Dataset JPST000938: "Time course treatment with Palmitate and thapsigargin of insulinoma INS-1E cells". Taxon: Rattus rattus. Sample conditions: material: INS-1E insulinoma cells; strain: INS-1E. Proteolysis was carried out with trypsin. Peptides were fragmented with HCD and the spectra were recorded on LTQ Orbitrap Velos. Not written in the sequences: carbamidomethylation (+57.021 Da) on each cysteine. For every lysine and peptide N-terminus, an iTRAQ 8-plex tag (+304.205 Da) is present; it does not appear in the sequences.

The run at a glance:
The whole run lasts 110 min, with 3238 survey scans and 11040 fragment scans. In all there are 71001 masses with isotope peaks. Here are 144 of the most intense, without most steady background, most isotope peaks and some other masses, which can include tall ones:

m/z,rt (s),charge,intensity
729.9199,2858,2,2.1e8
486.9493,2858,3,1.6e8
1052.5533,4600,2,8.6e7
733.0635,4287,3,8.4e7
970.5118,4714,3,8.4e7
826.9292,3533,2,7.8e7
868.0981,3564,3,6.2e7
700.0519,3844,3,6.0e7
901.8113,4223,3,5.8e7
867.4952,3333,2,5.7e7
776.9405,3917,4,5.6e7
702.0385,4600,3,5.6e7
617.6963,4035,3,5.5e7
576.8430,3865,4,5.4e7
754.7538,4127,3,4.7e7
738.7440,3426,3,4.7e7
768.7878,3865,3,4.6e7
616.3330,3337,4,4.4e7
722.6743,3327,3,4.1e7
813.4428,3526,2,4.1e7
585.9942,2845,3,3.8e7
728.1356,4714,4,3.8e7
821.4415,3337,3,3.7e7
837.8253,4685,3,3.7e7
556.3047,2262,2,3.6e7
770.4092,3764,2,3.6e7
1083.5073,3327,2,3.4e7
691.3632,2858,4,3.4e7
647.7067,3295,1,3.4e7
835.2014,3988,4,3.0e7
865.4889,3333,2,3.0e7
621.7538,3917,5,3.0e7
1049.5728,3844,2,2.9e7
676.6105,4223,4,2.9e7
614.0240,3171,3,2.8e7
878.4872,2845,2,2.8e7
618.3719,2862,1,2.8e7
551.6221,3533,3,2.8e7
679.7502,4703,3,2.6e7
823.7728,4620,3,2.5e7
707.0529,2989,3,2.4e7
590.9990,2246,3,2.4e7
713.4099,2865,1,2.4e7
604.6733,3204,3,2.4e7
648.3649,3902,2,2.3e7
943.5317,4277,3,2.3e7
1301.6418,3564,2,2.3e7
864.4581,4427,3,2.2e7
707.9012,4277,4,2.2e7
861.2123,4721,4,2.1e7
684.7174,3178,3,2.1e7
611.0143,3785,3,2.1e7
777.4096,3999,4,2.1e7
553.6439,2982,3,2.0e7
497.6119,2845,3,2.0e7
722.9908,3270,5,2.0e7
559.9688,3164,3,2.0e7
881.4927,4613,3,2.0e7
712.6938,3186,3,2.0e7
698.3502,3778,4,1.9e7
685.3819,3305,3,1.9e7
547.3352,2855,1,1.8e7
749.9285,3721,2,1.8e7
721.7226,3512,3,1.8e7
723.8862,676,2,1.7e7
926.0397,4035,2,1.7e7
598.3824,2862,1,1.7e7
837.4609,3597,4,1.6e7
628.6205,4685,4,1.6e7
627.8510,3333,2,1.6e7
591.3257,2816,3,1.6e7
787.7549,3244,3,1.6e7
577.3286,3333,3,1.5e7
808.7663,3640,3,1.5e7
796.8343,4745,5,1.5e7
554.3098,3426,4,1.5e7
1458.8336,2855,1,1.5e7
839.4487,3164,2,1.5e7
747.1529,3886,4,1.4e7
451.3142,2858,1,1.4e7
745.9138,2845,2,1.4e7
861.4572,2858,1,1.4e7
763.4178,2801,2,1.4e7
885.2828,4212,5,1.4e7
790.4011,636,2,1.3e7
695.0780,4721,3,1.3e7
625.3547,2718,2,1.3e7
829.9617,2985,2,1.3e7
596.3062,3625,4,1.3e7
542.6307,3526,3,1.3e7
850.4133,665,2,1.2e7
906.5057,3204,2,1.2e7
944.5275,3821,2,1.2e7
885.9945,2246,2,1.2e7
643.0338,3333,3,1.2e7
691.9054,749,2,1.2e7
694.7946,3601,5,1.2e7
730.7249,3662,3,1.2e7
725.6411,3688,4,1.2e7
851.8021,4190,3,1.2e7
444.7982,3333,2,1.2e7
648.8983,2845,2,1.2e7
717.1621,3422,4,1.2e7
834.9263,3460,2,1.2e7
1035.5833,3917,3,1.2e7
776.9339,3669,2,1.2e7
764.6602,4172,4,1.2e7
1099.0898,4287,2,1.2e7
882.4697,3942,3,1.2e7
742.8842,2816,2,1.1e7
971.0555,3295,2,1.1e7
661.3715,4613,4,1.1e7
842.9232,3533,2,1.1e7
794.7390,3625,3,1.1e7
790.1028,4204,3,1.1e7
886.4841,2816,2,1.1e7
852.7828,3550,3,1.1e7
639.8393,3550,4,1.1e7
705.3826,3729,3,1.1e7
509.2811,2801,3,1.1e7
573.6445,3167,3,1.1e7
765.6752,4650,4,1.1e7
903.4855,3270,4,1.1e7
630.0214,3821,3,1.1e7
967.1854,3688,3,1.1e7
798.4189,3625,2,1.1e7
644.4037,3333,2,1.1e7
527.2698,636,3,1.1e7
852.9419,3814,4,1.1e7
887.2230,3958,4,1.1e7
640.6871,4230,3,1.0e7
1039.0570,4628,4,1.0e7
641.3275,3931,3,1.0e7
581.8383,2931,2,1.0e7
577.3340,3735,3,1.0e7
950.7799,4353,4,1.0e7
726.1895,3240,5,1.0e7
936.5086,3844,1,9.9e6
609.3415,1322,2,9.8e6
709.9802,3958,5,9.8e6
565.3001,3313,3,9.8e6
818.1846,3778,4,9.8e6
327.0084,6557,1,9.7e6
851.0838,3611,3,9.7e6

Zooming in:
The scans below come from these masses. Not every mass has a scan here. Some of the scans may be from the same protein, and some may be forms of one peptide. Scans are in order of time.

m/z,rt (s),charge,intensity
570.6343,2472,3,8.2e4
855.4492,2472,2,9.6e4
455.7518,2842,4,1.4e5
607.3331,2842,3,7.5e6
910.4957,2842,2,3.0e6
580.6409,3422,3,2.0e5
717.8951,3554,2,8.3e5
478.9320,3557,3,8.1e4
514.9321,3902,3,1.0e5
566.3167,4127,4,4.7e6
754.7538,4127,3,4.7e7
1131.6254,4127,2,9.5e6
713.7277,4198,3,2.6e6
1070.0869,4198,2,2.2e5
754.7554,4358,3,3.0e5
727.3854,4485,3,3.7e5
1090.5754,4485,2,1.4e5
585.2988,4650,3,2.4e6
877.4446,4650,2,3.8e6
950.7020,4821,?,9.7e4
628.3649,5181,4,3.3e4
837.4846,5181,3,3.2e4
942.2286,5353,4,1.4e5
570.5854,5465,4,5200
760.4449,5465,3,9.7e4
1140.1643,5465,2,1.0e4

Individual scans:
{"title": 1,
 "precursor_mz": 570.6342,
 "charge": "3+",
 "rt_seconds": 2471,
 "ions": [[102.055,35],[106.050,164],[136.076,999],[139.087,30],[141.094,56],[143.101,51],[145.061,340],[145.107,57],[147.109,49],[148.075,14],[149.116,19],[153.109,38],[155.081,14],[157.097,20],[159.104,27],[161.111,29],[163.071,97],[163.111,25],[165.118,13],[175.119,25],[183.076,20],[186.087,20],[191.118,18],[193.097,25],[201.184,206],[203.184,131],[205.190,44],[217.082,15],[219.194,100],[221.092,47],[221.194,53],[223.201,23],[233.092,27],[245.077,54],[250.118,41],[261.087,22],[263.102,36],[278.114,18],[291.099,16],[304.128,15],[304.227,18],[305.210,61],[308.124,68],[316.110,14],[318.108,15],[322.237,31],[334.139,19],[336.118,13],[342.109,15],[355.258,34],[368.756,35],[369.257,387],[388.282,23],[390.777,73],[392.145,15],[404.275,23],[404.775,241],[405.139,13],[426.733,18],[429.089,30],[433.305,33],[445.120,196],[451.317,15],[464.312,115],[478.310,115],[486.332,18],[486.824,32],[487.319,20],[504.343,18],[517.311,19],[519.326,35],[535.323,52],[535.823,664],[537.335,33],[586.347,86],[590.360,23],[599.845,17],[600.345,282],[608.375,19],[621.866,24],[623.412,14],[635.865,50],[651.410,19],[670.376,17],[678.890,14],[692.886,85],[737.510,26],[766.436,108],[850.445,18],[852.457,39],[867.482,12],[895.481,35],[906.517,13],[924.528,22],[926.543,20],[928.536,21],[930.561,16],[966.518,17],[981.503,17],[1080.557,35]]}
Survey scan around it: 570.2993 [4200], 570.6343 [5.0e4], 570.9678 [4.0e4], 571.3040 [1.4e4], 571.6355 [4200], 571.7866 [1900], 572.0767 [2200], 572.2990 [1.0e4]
ID: KAFDEANYGS
Assignment confidence: high
Source protein: Transcription initiation factor TFIID subunit 13 (Taf13, A0A9K3Y8H1, Rattus norvegicus)
What each peak is:
- 136.08: Y immonium
- 535.82: b4^2+
- 369.26: b1^2+
- 145.06: y2-18
- 600.35: b5^2+
- 404.78: b2^2+
- 106.05: y1
- 478.31: b3^2+
- 163.07: y2
- 692.89: b7^2+
- 308.12: y3-18
- 305.21: cleaved tag
- 245.08: internal DE
- 635.87: b6^2+
- 221.09: internal YG
- 250.12: internal NY-28
- 263.10: internal FD
- 102.06: E immonium
- 737.51: b1
- 193.10: internal YG-28
- 186.09: internal AN
- 334.14: internal AFD
- 278.11: internal NY
- 392.15: internal FDE
- 217.08: internal DE-28
- 316.11: internal DEA

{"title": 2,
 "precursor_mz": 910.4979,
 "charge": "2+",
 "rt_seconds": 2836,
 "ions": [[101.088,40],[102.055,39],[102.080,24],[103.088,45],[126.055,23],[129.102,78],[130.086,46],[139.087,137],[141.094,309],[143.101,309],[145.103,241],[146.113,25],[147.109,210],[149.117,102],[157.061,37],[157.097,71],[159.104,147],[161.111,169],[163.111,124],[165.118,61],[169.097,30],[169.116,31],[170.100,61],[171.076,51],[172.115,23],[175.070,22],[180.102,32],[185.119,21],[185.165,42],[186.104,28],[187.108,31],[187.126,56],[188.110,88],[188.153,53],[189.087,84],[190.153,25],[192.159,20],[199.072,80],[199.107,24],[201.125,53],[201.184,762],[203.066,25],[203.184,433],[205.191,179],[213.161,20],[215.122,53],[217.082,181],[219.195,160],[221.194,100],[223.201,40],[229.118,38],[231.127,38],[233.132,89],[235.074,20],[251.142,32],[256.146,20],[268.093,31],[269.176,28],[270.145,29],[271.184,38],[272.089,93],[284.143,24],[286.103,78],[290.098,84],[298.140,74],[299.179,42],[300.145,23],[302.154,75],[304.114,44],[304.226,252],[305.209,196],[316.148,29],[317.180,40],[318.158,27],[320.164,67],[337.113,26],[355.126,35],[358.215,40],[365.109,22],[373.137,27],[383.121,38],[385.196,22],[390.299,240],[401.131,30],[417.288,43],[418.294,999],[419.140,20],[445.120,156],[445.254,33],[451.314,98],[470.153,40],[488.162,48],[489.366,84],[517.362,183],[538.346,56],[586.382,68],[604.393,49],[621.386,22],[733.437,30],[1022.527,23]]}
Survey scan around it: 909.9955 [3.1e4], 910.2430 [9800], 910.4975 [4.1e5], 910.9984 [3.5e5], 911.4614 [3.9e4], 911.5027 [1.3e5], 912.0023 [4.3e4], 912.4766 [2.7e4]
ID: LVSESSDIM(+15.99)SK
Assignment confidence: high
Source protein: Keratin, type II cytoskeletal 8 (Krt8, Q10758, Rattus norvegicus) (or a close relative)
What each peak is:
- 418.29: b1
- 390.30: a1
- 305.21: cleaved tag
- 517.36: b2
- 451.31: y1
- 272.09: internal SSD-18
- 290.10: internal SSD
- 489.37: a2
- 286.10: internal SES-18
- 298.14: internal VSE-18
- 586.38: b3-18
- 538.35: y2
- 604.39: b3
- 304.11: internal SES
- 102.06: E immonium
- 733.44: b4
- 316.15: internal VSE
- 1022.53: b7
- 621.39: y3-64
- 419.14: internal ESSD

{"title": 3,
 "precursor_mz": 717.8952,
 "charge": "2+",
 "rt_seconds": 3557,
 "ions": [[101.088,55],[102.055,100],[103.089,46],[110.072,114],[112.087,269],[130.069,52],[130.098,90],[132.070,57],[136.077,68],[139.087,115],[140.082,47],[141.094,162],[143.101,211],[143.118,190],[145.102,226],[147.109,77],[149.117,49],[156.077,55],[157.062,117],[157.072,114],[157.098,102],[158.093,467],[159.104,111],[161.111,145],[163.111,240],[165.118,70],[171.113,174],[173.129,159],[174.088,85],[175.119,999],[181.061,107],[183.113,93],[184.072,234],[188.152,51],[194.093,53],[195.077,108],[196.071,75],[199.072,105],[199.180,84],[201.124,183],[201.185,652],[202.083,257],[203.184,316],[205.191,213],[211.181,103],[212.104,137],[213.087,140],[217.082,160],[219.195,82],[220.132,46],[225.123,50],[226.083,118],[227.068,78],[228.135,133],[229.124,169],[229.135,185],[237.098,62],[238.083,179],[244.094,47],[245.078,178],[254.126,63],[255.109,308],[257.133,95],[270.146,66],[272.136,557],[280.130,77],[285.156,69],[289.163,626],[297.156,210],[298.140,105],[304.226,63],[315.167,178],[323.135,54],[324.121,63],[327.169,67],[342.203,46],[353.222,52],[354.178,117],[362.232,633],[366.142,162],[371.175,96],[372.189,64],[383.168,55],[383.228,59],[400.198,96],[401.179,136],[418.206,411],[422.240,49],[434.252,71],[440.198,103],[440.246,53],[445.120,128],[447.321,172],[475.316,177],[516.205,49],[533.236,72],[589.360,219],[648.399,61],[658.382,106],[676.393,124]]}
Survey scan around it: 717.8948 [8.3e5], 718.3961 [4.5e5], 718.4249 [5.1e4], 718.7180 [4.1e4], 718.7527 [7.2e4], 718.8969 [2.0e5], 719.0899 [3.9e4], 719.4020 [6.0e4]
ID: GLNSLLDENR
Assignment confidence: high
Source protein: Cullin-4B (Cul4b, A6JMK5, Rattus norvegicus)
What each peak is:
- 175.12: y1
- 362.23: b1
- 289.16: y2
- 272.14: y2-17
- 158.09: y1-17
- 418.21: y3
- 112.09: R-17 immonium
- 589.36: b3
- 297.16: internal LNS-18
- 315.17: internal LNS
- 475.32: b2
- 447.32: a2
- 401.18: y3-17
- 676.39: b4
- 658.38: b4-18
- 102.06: E immonium
- 400.20: y3-18
- 533.24: y4
- 648.40: a4
- 516.21: y4-17
- 342.20: internal LLD

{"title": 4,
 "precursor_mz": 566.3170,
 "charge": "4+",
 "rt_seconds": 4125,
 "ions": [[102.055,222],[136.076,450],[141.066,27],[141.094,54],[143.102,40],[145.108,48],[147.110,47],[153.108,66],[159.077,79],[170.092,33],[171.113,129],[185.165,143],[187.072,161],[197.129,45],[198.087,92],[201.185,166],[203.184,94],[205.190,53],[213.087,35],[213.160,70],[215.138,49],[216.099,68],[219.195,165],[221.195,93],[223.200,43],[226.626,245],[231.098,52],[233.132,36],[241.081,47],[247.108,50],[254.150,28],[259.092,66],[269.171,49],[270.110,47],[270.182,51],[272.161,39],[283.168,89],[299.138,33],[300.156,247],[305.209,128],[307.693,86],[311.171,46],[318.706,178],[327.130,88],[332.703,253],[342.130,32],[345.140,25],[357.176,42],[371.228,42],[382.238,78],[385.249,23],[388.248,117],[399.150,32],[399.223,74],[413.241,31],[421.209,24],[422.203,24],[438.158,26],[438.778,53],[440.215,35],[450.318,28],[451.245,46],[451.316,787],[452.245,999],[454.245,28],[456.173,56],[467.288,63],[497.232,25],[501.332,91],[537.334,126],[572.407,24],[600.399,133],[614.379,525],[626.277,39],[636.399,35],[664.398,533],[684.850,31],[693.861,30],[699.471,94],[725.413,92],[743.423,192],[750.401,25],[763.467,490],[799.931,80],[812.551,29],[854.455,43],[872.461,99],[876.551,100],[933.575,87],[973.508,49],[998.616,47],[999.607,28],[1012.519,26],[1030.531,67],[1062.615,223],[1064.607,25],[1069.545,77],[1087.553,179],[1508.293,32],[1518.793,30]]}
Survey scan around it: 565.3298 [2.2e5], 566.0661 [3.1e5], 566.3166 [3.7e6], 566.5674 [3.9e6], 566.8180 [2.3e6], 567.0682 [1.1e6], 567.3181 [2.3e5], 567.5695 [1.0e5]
ID: M(+15.99)IVVLGEIGGTEEYK
Assignment confidence: high
Source protein: ATP-citrate synthase (Acly, P16638, Rattus norvegicus)
What each peak is:
- 452.25: b1
- 451.32: y1
- 664.40: b3
- 614.38: y2
- 763.47: b4
- 136.08: Y immonium
- 300.16: internal LGE
- 1062.62: b7
- 102.06: E immonium
- 743.42: y3
- 1087.55: y7
- 187.07: internal GE
- 185.17: internal IV-28
- 600.40: b3-64
- 171.11: internal LG
- 305.21: cleaved tag
- 537.33: a2
- 876.55: b5
- 872.46: y4
- 699.47: b4-64
- 198.09: internal GGT-18
- 725.41: y3-18
- 501.33: b2-64
- 933.58: b6
- 307.69: y2^2+
- 799.93: y12^2+
- 159.08: internal GT
- 1069.55: y7-18
- 399.22: internal VLGE
- 213.16: internal IV
- 216.10: internal GGT
- 1030.53: y6
- 259.09: internal EE
- 231.10: internal TE
- 270.18: internal VLG
- 973.51: y5
- 241.08: internal EE-18
- 998.62: b7-64
- 854.46: y4-18
- 357.18: internal GEIG
- 636.40: a3
- 213.09: internal TE-18
- 413.24: internal LGEI
- 684.85: y10-18^2+
- 693.86: y10^2+
- 812.55: b5-64
- 999.61: b7-64 M+1
- 141.07: internal GT-18
- 1012.52: y6-18
- 345.14: internal GGTE
- 750.40: y11^2+

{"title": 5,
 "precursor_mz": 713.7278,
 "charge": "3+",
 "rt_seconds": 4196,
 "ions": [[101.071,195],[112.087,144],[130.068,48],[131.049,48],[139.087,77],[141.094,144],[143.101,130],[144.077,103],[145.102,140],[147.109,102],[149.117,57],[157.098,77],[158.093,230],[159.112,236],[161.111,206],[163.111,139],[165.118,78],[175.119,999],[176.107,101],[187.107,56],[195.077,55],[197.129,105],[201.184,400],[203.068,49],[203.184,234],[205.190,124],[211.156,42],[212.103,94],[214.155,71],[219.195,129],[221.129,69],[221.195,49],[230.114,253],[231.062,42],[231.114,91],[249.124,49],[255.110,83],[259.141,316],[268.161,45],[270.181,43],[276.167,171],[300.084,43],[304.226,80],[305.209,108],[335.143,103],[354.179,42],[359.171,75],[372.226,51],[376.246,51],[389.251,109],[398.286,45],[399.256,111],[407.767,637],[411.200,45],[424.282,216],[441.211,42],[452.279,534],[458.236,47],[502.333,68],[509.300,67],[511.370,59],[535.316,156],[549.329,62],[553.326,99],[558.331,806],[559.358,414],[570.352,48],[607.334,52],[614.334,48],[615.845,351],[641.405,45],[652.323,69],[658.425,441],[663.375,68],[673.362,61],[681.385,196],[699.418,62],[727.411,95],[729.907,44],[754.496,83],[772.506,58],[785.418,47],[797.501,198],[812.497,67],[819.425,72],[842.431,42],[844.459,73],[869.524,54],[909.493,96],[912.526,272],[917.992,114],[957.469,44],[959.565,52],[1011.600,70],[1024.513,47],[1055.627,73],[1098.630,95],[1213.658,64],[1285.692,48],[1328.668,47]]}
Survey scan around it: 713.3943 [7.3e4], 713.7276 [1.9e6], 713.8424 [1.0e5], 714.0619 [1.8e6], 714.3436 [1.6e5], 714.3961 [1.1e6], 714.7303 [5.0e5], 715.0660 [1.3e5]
ID: FTQLDDSVDRVGLITR
Assignment confidence: high
Source protein: Nitric oxide synthase-interacting protein (Nosip, A0A8I5ZL30, Rattus norvegicus)
What each peak is:
- 175.12: y1
- 558.33: y10^2+
- 407.77: y7^2+
- 452.28: b1
- 658.43: y6
- 559.36: y5
- 615.85: y11^2+
- 259.14: y2-17
- 912.53: y8-17
- 230.11: internal TQ
- 159.11: internal SV-28
- 158.09: y1-17
- 424.28: a1
- 797.50: y7-17
- 681.39: b3
- 101.07: Q immonium
- 276.17: y2
- 535.32: b2-18
- 112.09: R-17 immonium
- 399.26: y7-17^2+
- 389.25: y3
- 305.21: cleaved tag
- 553.33: b2
- 909.49: b5
- 1098.63: y10-17
- 212.10: internal TQ-18
- 231.11: internal TQ M+1
- 157.10: internal VG
- 844.46: y15^2+
- 819.43: b12^2+
- 1011.60: y9-17
- 663.38: b3-18
- 502.33: y4
- 1213.66: y11-17
- 549.33: y10-18^2+
- 673.36: y12^2+
- 187.11: internal SV
- 607.33: y11-17^2+
- 372.23: y3-17
- 203.07: internal DS
- 458.24: internal SVDR
- 785.42: y14-17^2+
- 1328.67: y12-17
- 1024.51: b6
- 641.41: y6-17
- 729.91: y13^2+
- 270.18: internal VGL
- 231.06: internal DD

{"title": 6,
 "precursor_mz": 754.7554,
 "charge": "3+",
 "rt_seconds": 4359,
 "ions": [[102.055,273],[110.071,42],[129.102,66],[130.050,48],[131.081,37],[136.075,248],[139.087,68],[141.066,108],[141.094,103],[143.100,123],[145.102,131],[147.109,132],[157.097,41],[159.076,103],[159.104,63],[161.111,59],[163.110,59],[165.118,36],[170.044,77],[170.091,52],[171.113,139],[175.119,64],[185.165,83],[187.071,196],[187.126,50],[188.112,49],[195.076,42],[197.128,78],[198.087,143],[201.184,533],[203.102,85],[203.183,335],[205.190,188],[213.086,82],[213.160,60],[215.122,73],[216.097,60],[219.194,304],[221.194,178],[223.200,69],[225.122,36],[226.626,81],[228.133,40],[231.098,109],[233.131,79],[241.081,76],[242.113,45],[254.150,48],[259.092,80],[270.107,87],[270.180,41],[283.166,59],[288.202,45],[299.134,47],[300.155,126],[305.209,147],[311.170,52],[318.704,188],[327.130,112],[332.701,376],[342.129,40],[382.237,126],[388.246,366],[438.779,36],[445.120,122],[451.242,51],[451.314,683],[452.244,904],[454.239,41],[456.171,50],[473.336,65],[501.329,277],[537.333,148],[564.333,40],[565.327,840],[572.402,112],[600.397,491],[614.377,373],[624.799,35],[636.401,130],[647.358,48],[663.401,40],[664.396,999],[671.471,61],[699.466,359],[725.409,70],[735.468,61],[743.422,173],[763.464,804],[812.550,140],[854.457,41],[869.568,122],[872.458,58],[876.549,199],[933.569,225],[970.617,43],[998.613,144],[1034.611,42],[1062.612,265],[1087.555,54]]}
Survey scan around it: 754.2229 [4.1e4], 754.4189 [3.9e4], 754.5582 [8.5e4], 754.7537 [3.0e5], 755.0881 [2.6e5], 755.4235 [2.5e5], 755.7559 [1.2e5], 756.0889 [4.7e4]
Same neutral mass as scan 4, in a different charge state, but 4 min later. The peaks in common include scan 4's b5, b6, b7, y1, y2, y3, y4 and y7.
ID: M(+15.99)IVVLGEIGGTEEYK
Assignment confidence: high
Source protein: ATP-citrate synthase (Acly, P16638, Rattus norvegicus)
What each peak is:
- 664.40: b3
- 452.24: b1
- 565.33: b2
- 763.46: b4
- 451.31: y1
- 600.40: b3-64
- 614.38: y2
- 699.47: b4-64
- 501.33: b2-64
- 102.06: E immonium
- 1062.61: b7
- 136.08: Y immonium
- 933.57: b6
- 876.55: b5
- 187.07: internal GE
- 743.42: y3
- 537.33: a2
- 305.21: cleaved tag
- 998.61: b7-64
- 198.09: internal GGT-18
- 812.55: b5-64
- 171.11: internal LG
- 636.40: a3
- 300.16: internal LGE
- 869.57: b6-64
- 231.10: internal TE
- 141.07: internal GT-18
- 159.08: internal GT
- 203.10: internal TE-28
- 185.17: internal IV-28
- 213.09: internal TE-18
- 259.09: internal EE
- 241.08: internal EE-18
- 725.41: y3-18
- 735.47: a4
- 216.10: internal GGT
- 213.16: internal IV
- 872.46: y4
- 1087.56: y7
- 1034.61: a7
- 270.18: internal VLG
- 854.46: y4-18
- 228.13: internal IGG
- 131.08: internal GT-28

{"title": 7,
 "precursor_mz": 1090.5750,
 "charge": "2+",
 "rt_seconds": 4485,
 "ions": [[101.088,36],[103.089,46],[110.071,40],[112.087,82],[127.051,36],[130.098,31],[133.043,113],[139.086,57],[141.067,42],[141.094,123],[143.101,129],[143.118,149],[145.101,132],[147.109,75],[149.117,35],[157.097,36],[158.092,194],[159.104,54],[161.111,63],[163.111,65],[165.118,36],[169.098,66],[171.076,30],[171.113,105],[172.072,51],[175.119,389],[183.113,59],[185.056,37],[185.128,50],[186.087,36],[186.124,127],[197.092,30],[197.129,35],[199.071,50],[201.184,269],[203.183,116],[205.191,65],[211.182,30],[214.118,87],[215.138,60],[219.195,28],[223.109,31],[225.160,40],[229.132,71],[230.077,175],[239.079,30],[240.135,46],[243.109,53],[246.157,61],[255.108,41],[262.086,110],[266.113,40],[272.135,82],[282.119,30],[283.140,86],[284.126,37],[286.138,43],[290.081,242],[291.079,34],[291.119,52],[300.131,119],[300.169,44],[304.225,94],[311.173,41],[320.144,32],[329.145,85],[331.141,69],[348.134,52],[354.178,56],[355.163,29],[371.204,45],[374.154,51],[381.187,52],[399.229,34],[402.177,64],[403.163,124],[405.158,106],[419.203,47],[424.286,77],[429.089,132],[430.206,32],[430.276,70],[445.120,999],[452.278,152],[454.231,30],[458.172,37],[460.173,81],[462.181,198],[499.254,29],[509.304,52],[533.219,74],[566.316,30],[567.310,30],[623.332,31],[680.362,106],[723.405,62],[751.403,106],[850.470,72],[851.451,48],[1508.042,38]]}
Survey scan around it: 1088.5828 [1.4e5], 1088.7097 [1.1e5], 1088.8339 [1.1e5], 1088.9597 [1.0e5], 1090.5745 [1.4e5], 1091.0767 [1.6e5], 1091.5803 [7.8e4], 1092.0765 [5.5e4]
ID: FGGGGAVLGIDNVCELAAR
Assignment confidence: high
Source protein: Nuclear receptor subfamily 2 group F member 6 (Nr2f6, O09017, Rattus norvegicus)
What each peak is:
- 175.12: y1
- 158.09: y1-17
- 452.28: b1
- 133.04: C(cam) immonium
- 751.40: b6
- 680.36: b5
- 112.09: R-17 immonium
- 424.29: a1
- 850.47: b7
- 229.13: y2-17
- 430.28: y4
- 723.41: a6
- 246.16: y2
- 509.30: b2
- 300.17: y3-17
- 623.33: b4
- 566.32: b3

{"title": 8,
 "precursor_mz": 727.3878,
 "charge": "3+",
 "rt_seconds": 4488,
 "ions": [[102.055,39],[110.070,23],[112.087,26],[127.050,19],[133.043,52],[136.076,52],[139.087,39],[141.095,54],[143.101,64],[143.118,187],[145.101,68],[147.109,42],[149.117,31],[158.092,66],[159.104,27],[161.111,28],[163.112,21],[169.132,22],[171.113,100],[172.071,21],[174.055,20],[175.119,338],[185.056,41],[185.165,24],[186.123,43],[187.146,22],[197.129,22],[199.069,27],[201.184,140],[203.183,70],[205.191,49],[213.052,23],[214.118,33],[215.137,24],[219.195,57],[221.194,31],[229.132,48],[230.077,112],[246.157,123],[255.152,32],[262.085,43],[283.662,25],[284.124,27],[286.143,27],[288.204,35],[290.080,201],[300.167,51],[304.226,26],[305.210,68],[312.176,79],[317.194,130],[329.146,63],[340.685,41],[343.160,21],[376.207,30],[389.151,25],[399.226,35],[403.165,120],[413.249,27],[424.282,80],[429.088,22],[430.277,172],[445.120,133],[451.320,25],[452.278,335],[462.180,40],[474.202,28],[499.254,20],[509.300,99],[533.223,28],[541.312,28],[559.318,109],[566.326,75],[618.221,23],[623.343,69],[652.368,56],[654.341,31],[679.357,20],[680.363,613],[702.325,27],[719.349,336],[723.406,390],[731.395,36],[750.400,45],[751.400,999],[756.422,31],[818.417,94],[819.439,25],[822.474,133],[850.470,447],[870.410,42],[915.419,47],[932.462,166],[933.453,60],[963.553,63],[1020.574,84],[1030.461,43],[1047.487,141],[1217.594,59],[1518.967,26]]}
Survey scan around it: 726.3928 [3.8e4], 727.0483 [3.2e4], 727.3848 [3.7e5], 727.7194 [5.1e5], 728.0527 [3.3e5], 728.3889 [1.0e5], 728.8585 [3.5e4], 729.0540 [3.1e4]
The same neutral mass as scan 7, at another charge and at about the same time. Recurring here: scan 7's b3, b4, b5, b6, b7, y1, y2 and y4.
ID: FGGGGAVLGIDNVCELAAR
Assignment confidence: high
Source protein: Nuclear receptor subfamily 2 group F member 6 (Nr2f6, O09017, Rattus norvegicus)
What each peak is:
- 751.40: b6
- 680.36: b5
- 850.47: b7
- 723.41: a6
- 175.12: y1
- 719.35: y6
- 452.28: b1
- 290.08: internal CE
- 143.12: internal AV-28
- 430.28: y4
- 932.46: y8
- 1047.49: y9
- 822.47: a7
- 317.19: y3
- 246.16: y2
- 403.17: internal CEL
- 230.08: internal DN
- 559.32: y5
- 171.11: internal AV
- 509.30: b2
- 818.42: y7
- 1020.57: b9
- 424.28: a1
- 566.33: b3
- 623.34: b4
- 305.21: cleaved tag
- 158.09: y1-17
- 963.55: b8
- 329.15: internal DNV
- 933.45: y8 M+1
- 1217.59: y11
- 652.37: a5
- 133.04: C(cam) immonium
- 300.17: y3-17
- 229.13: y2-17
- 262.09: internal CE-28
- 1030.46: y9-17
- 186.12: internal NV-28
- 102.06: E immonium
- 399.23: internal LGID
- 214.12: internal NV
- 541.31: y5-18
- 474.20: internal CELA
- 702.33: y6-17
- 413.25: y4-17
- 286.14: internal GID
- 112.09: R-17 immonium
- 389.15: internal VCE
- 343.16: internal IDN
- 172.07: internal GGG

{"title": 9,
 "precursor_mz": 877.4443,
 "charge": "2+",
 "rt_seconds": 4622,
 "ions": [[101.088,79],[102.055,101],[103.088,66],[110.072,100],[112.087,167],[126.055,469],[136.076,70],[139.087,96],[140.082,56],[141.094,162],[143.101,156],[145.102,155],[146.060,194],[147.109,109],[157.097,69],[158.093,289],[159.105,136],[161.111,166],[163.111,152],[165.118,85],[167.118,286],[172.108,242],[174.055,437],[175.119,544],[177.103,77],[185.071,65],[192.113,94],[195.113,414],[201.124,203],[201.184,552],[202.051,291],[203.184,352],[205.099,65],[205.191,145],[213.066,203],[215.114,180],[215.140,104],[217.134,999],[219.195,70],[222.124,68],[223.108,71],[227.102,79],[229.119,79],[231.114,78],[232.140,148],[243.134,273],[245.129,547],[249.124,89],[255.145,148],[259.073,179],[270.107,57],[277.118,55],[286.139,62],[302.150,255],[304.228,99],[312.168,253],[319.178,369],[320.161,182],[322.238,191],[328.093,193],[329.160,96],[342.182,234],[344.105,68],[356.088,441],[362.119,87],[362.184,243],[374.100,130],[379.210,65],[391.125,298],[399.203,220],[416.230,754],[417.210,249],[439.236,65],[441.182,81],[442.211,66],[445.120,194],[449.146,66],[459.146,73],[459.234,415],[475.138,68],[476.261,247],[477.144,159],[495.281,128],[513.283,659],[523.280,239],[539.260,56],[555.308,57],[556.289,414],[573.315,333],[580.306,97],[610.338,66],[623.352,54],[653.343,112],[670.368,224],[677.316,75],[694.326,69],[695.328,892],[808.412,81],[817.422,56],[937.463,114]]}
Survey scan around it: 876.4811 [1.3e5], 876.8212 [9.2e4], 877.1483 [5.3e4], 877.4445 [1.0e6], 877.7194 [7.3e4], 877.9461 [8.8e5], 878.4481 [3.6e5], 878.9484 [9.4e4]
ID: W(+31.99)GDIEFPPPFGR
Assignment confidence: fairly high
Source protein: ATP-citrate synthase (Acly, P16638, Rattus norvegicus)
What each peak is:
- 695.33: b3
- 175.12: y1
- 459.23: y4-17
- 556.29: y5-17
- 573.32: y5
- 158.09: y1-17
- 302.15: internal PFG
- 476.26: y4
- 362.18: y3-17
- 523.28: b1
- 342.18: internal FPP
- 670.37: y6
- 399.20: internal PPFG
- 215.11: y2-17
- 112.09: R-17 immonium
- 232.14: y2
- 495.28: a1
- 937.46: b5
- 653.34: y6-17
- 102.06: E immonium
- 580.31: b2
- 808.41: b4
- 677.32: b3-18
- 379.21: y3
- 439.24: internal FPPP
- 286.14: internal GDI
- 817.42: y7

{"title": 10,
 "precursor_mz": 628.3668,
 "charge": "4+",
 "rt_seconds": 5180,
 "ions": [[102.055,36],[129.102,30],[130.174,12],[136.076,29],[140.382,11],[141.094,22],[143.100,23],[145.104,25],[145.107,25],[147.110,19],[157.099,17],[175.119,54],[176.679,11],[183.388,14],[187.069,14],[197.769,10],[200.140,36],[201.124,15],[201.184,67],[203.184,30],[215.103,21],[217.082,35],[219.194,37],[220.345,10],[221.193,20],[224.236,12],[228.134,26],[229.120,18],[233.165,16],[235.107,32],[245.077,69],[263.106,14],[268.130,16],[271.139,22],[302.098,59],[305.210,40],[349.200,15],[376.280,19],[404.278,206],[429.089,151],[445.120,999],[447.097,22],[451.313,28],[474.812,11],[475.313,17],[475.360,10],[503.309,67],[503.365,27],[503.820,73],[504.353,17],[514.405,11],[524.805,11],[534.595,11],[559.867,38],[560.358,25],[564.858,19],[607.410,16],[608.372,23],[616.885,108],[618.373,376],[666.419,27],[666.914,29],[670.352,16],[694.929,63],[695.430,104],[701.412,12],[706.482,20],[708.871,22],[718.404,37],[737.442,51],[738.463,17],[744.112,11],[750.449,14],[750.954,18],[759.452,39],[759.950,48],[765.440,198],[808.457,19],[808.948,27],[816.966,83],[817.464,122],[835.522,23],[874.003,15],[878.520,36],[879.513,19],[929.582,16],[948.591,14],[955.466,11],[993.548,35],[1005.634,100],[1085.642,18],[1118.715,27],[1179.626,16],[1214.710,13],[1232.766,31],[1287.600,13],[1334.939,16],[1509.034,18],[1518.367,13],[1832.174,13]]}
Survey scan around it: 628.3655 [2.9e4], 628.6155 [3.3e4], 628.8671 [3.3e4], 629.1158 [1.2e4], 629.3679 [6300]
ID: VVDFIDEGVNIGLEVKR
Assignment confidence: high
Source protein: Serine hydroxymethyltransferase (Shmt2, A6HQW0, Rattus norvegicus)
What each peak is:
- 618.37: b3
- 404.28: b1
- 765.44: b4
- 817.46: y12^2+ M+1
- 616.89: y8^2+
- 695.43: y10^2+ M+1
- 1005.63: y6
- 816.97: y12^2+
- 503.82: y6^2+ M+1
- 503.31: y6^2+
- 694.93: y10^2+
- 302.10: internal DEG
- 175.12: y1
- 737.44: a4
- 759.95: y11^2+ M+1
- 305.21: cleaved tag
- 759.45: y11^2+
- 559.87: y7^2+
- 102.06: E immonium
- 878.52: b5
- 993.55: b6
- 1232.77: y8
- 666.91: y9^2+ M+1
- 808.95: y12-17^2+ M+1
- 1118.72: y7
- 503.37: b2
- 666.42: y9^2+
- 608.37: y8-17^2+
- 835.52: y4
- 271.14: internal GVN
- 706.48: y3
- 376.28: a1
- 879.51: b5 M+1
- 808.46: y12-17^2+
- 750.95: y11-17^2+
- 607.41: y2
- 1179.63: b8
- 750.45: y11-18^2+
- 948.59: y5
- 474.81: y5^2+
- 475.36: a2

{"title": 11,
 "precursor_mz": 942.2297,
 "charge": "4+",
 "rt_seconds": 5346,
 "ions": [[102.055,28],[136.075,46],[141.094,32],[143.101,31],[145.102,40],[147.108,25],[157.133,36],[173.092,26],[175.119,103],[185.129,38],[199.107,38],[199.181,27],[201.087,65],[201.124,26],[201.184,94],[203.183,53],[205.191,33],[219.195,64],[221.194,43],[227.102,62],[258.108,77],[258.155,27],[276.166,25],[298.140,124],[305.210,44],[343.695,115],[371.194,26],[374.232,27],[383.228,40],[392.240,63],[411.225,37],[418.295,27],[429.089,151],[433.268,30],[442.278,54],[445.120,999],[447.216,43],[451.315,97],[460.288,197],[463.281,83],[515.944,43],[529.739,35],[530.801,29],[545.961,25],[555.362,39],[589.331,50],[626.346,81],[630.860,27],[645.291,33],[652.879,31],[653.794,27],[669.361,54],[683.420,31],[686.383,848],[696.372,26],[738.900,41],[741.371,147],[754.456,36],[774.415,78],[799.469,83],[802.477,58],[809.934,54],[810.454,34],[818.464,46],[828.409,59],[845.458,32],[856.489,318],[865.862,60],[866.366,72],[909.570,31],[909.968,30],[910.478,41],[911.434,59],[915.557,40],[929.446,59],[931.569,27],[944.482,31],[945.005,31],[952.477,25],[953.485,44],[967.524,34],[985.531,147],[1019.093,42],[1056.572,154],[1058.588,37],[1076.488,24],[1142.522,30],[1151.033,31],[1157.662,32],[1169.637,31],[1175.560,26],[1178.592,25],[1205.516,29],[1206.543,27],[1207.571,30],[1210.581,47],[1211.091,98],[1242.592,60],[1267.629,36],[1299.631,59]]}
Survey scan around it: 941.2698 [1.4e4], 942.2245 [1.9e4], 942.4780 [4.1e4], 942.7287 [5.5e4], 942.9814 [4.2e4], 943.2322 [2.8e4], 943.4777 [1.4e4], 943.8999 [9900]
ID: SAYDSTM(+15.99)ETM(+15.99)NYAQIRTIAIIAEGIPEALTR
Assignment confidence: high
Source protein: ATP-citrate synthase (Acly, P16638, Rattus norvegicus)
What each peak is:
- 686.38: y6
- 856.49: y8
- 460.29: y4
- 1056.57: y10
- 741.37: b4
- 985.53: y9
- 298.14: internal PEA
- 343.70: y6^2+
- 175.12: y1
- 463.28: b2
- 799.47: y7
- 626.35: b3
- 258.11: internal AEG
- 201.09: internal AE
- 392.24: b1
- 227.10: internal PE
- 1242.59: b19^2+
- 828.41: b5
- 929.45: b6
- 911.43: b6-18
- 669.36: y6-17
- 442.28: y4-18
- 589.33: y5
- 136.08: Y immonium
- 305.21: cleaved tag
- 199.11: internal PE-28
- 185.13: internal IA
- 411.23: internal IPEA
- 157.13: internal IA-28
- 967.52: y9-18
- 1205.52: b8
- 102.06: E immonium
- 258.16: y2-18
- 371.19: internal IAEG
- 173.09: internal AE-28
- 276.17: y2
- 1076.49: b7

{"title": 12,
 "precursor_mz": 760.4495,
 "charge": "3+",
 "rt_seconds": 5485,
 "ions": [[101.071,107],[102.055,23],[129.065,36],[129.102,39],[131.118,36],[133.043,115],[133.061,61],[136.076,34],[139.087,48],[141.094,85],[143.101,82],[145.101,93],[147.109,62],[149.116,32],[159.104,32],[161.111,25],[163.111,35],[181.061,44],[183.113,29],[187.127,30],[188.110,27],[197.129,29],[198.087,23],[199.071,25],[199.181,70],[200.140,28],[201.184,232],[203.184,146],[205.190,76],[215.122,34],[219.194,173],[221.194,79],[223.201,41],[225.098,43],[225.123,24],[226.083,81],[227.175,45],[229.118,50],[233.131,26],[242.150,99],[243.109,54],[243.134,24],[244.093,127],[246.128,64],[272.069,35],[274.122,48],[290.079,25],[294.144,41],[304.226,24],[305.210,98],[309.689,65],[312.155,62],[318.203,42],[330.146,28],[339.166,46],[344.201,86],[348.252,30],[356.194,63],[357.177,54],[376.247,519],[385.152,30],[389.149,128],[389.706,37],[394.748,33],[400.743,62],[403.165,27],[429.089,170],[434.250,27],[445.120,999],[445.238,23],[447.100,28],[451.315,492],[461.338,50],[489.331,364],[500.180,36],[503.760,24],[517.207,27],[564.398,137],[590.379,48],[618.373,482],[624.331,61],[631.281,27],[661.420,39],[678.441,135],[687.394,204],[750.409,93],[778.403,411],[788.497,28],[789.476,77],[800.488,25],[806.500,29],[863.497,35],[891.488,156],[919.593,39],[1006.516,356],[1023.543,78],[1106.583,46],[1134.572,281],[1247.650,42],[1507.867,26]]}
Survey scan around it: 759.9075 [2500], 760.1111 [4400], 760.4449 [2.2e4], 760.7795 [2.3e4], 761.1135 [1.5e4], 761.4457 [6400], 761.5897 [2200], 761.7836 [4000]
ID: ALECLDQLLLQNIK
Assignment confidence: fairly high
Source protein: Condensin-2 complex subunit D3 (Ncapd3, A0A140UHX3, Rattus norvegicus)
What each peak is:
- 376.25: b1
- 451.32: y1
- 618.37: b3
- 778.40: b4
- 489.33: b2
- 1006.52: b6
- 1134.57: b7
- 891.49: b5
- 564.40: y2
- 678.44: y3
- 389.15: internal CLD
- 133.04: C(cam) immonium
- 101.07: Q immonium
- 305.21: cleaved tag
- 750.41: a4
- 789.48: y4-17
- 356.19: internal LQN
- 357.18: internal LDQ
- 461.34: a2
- 590.38: a3
- 1106.58: a7
- 1247.65: b8
- 661.42: y3-17
- 863.50: a5
- 385.15: internal LEC-18
- 348.25: a1
- 806.50: y4
- 788.50: y4-18
- 403.17: internal LEC
- 517.21: internal CLDQ
- 102.06: E immonium

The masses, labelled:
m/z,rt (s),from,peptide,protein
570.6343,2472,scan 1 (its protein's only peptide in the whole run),KAFDEANYGS,Taf13 (rests on one peptide)
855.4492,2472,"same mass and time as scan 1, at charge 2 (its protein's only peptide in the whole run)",KAFDEANYGS,Taf13 (rests on one peptide)
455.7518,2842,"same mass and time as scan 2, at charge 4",LVSESSDIM(+15.99)SK,Krt8 (or a close relative)
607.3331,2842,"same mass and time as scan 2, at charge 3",LVSESSDIM(+15.99)SK,Krt8 (or a close relative)
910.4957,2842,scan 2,LVSESSDIM(+15.99)SK,Krt8 (or a close relative)
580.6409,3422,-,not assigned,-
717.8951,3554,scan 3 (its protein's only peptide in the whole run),GLNSLLDENR,Cul4b (rests on one peptide)
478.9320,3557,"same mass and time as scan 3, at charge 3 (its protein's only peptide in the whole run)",GLNSLLDENR,Cul4b (rests on one peptide)
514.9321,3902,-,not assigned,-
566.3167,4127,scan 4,M(+15.99)IVVLGEIGGTEEYK,Acly
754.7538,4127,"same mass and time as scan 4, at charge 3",M(+15.99)IVVLGEIGGTEEYK,Acly
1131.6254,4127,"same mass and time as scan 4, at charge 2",M(+15.99)IVVLGEIGGTEEYK,Acly
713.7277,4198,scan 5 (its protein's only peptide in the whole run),FTQLDDSVDRVGLITR,Nosip (rests on one peptide)
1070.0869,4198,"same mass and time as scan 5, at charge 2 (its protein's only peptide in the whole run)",FTQLDDSVDRVGLITR,Nosip (rests on one peptide)
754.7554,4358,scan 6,M(+15.99)IVVLGEIGGTEEYK,Acly
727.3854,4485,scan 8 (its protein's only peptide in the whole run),FGGGGAVLGIDNVCELAAR,Nr2f6 (rests on one peptide)
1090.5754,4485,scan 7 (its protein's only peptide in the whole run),FGGGGAVLGIDNVCELAAR,Nr2f6 (rests on one peptide)
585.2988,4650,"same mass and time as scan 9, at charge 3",W(+31.99)GDIEFPPPFGR,Acly
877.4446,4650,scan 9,W(+31.99)GDIEFPPPFGR,Acly
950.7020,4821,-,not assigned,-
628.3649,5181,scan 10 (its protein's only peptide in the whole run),VVDFIDEGVNIGLEVKR,Shmt2 (rests on one peptide)
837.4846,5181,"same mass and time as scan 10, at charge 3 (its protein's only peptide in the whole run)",VVDFIDEGVNIGLEVKR,Shmt2 (rests on one peptide)
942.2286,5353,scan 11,SAYDSTM(+15.99)ETM(+15.99)NYAQIRTIAIIAEGIPEALTR,Acly
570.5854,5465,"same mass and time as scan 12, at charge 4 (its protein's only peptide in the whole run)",ALECLDQLLLQNIK,Ncapd3 (rests on one peptide)
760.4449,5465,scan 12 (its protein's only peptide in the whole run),ALECLDQLLLQNIK,Ncapd3 (rests on one peptide)
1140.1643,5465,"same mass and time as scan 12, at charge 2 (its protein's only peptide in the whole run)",ALECLDQLLLQNIK,Ncapd3 (rests on one peptide)

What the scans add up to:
- Scans 4, 6, 9 and 11: 3 peptides of ATP-citrate synthase (Acly, P16638, Rattus norvegicus). These scans cover residues 233-244, 576-606 and 711-725 of its 1100 residues.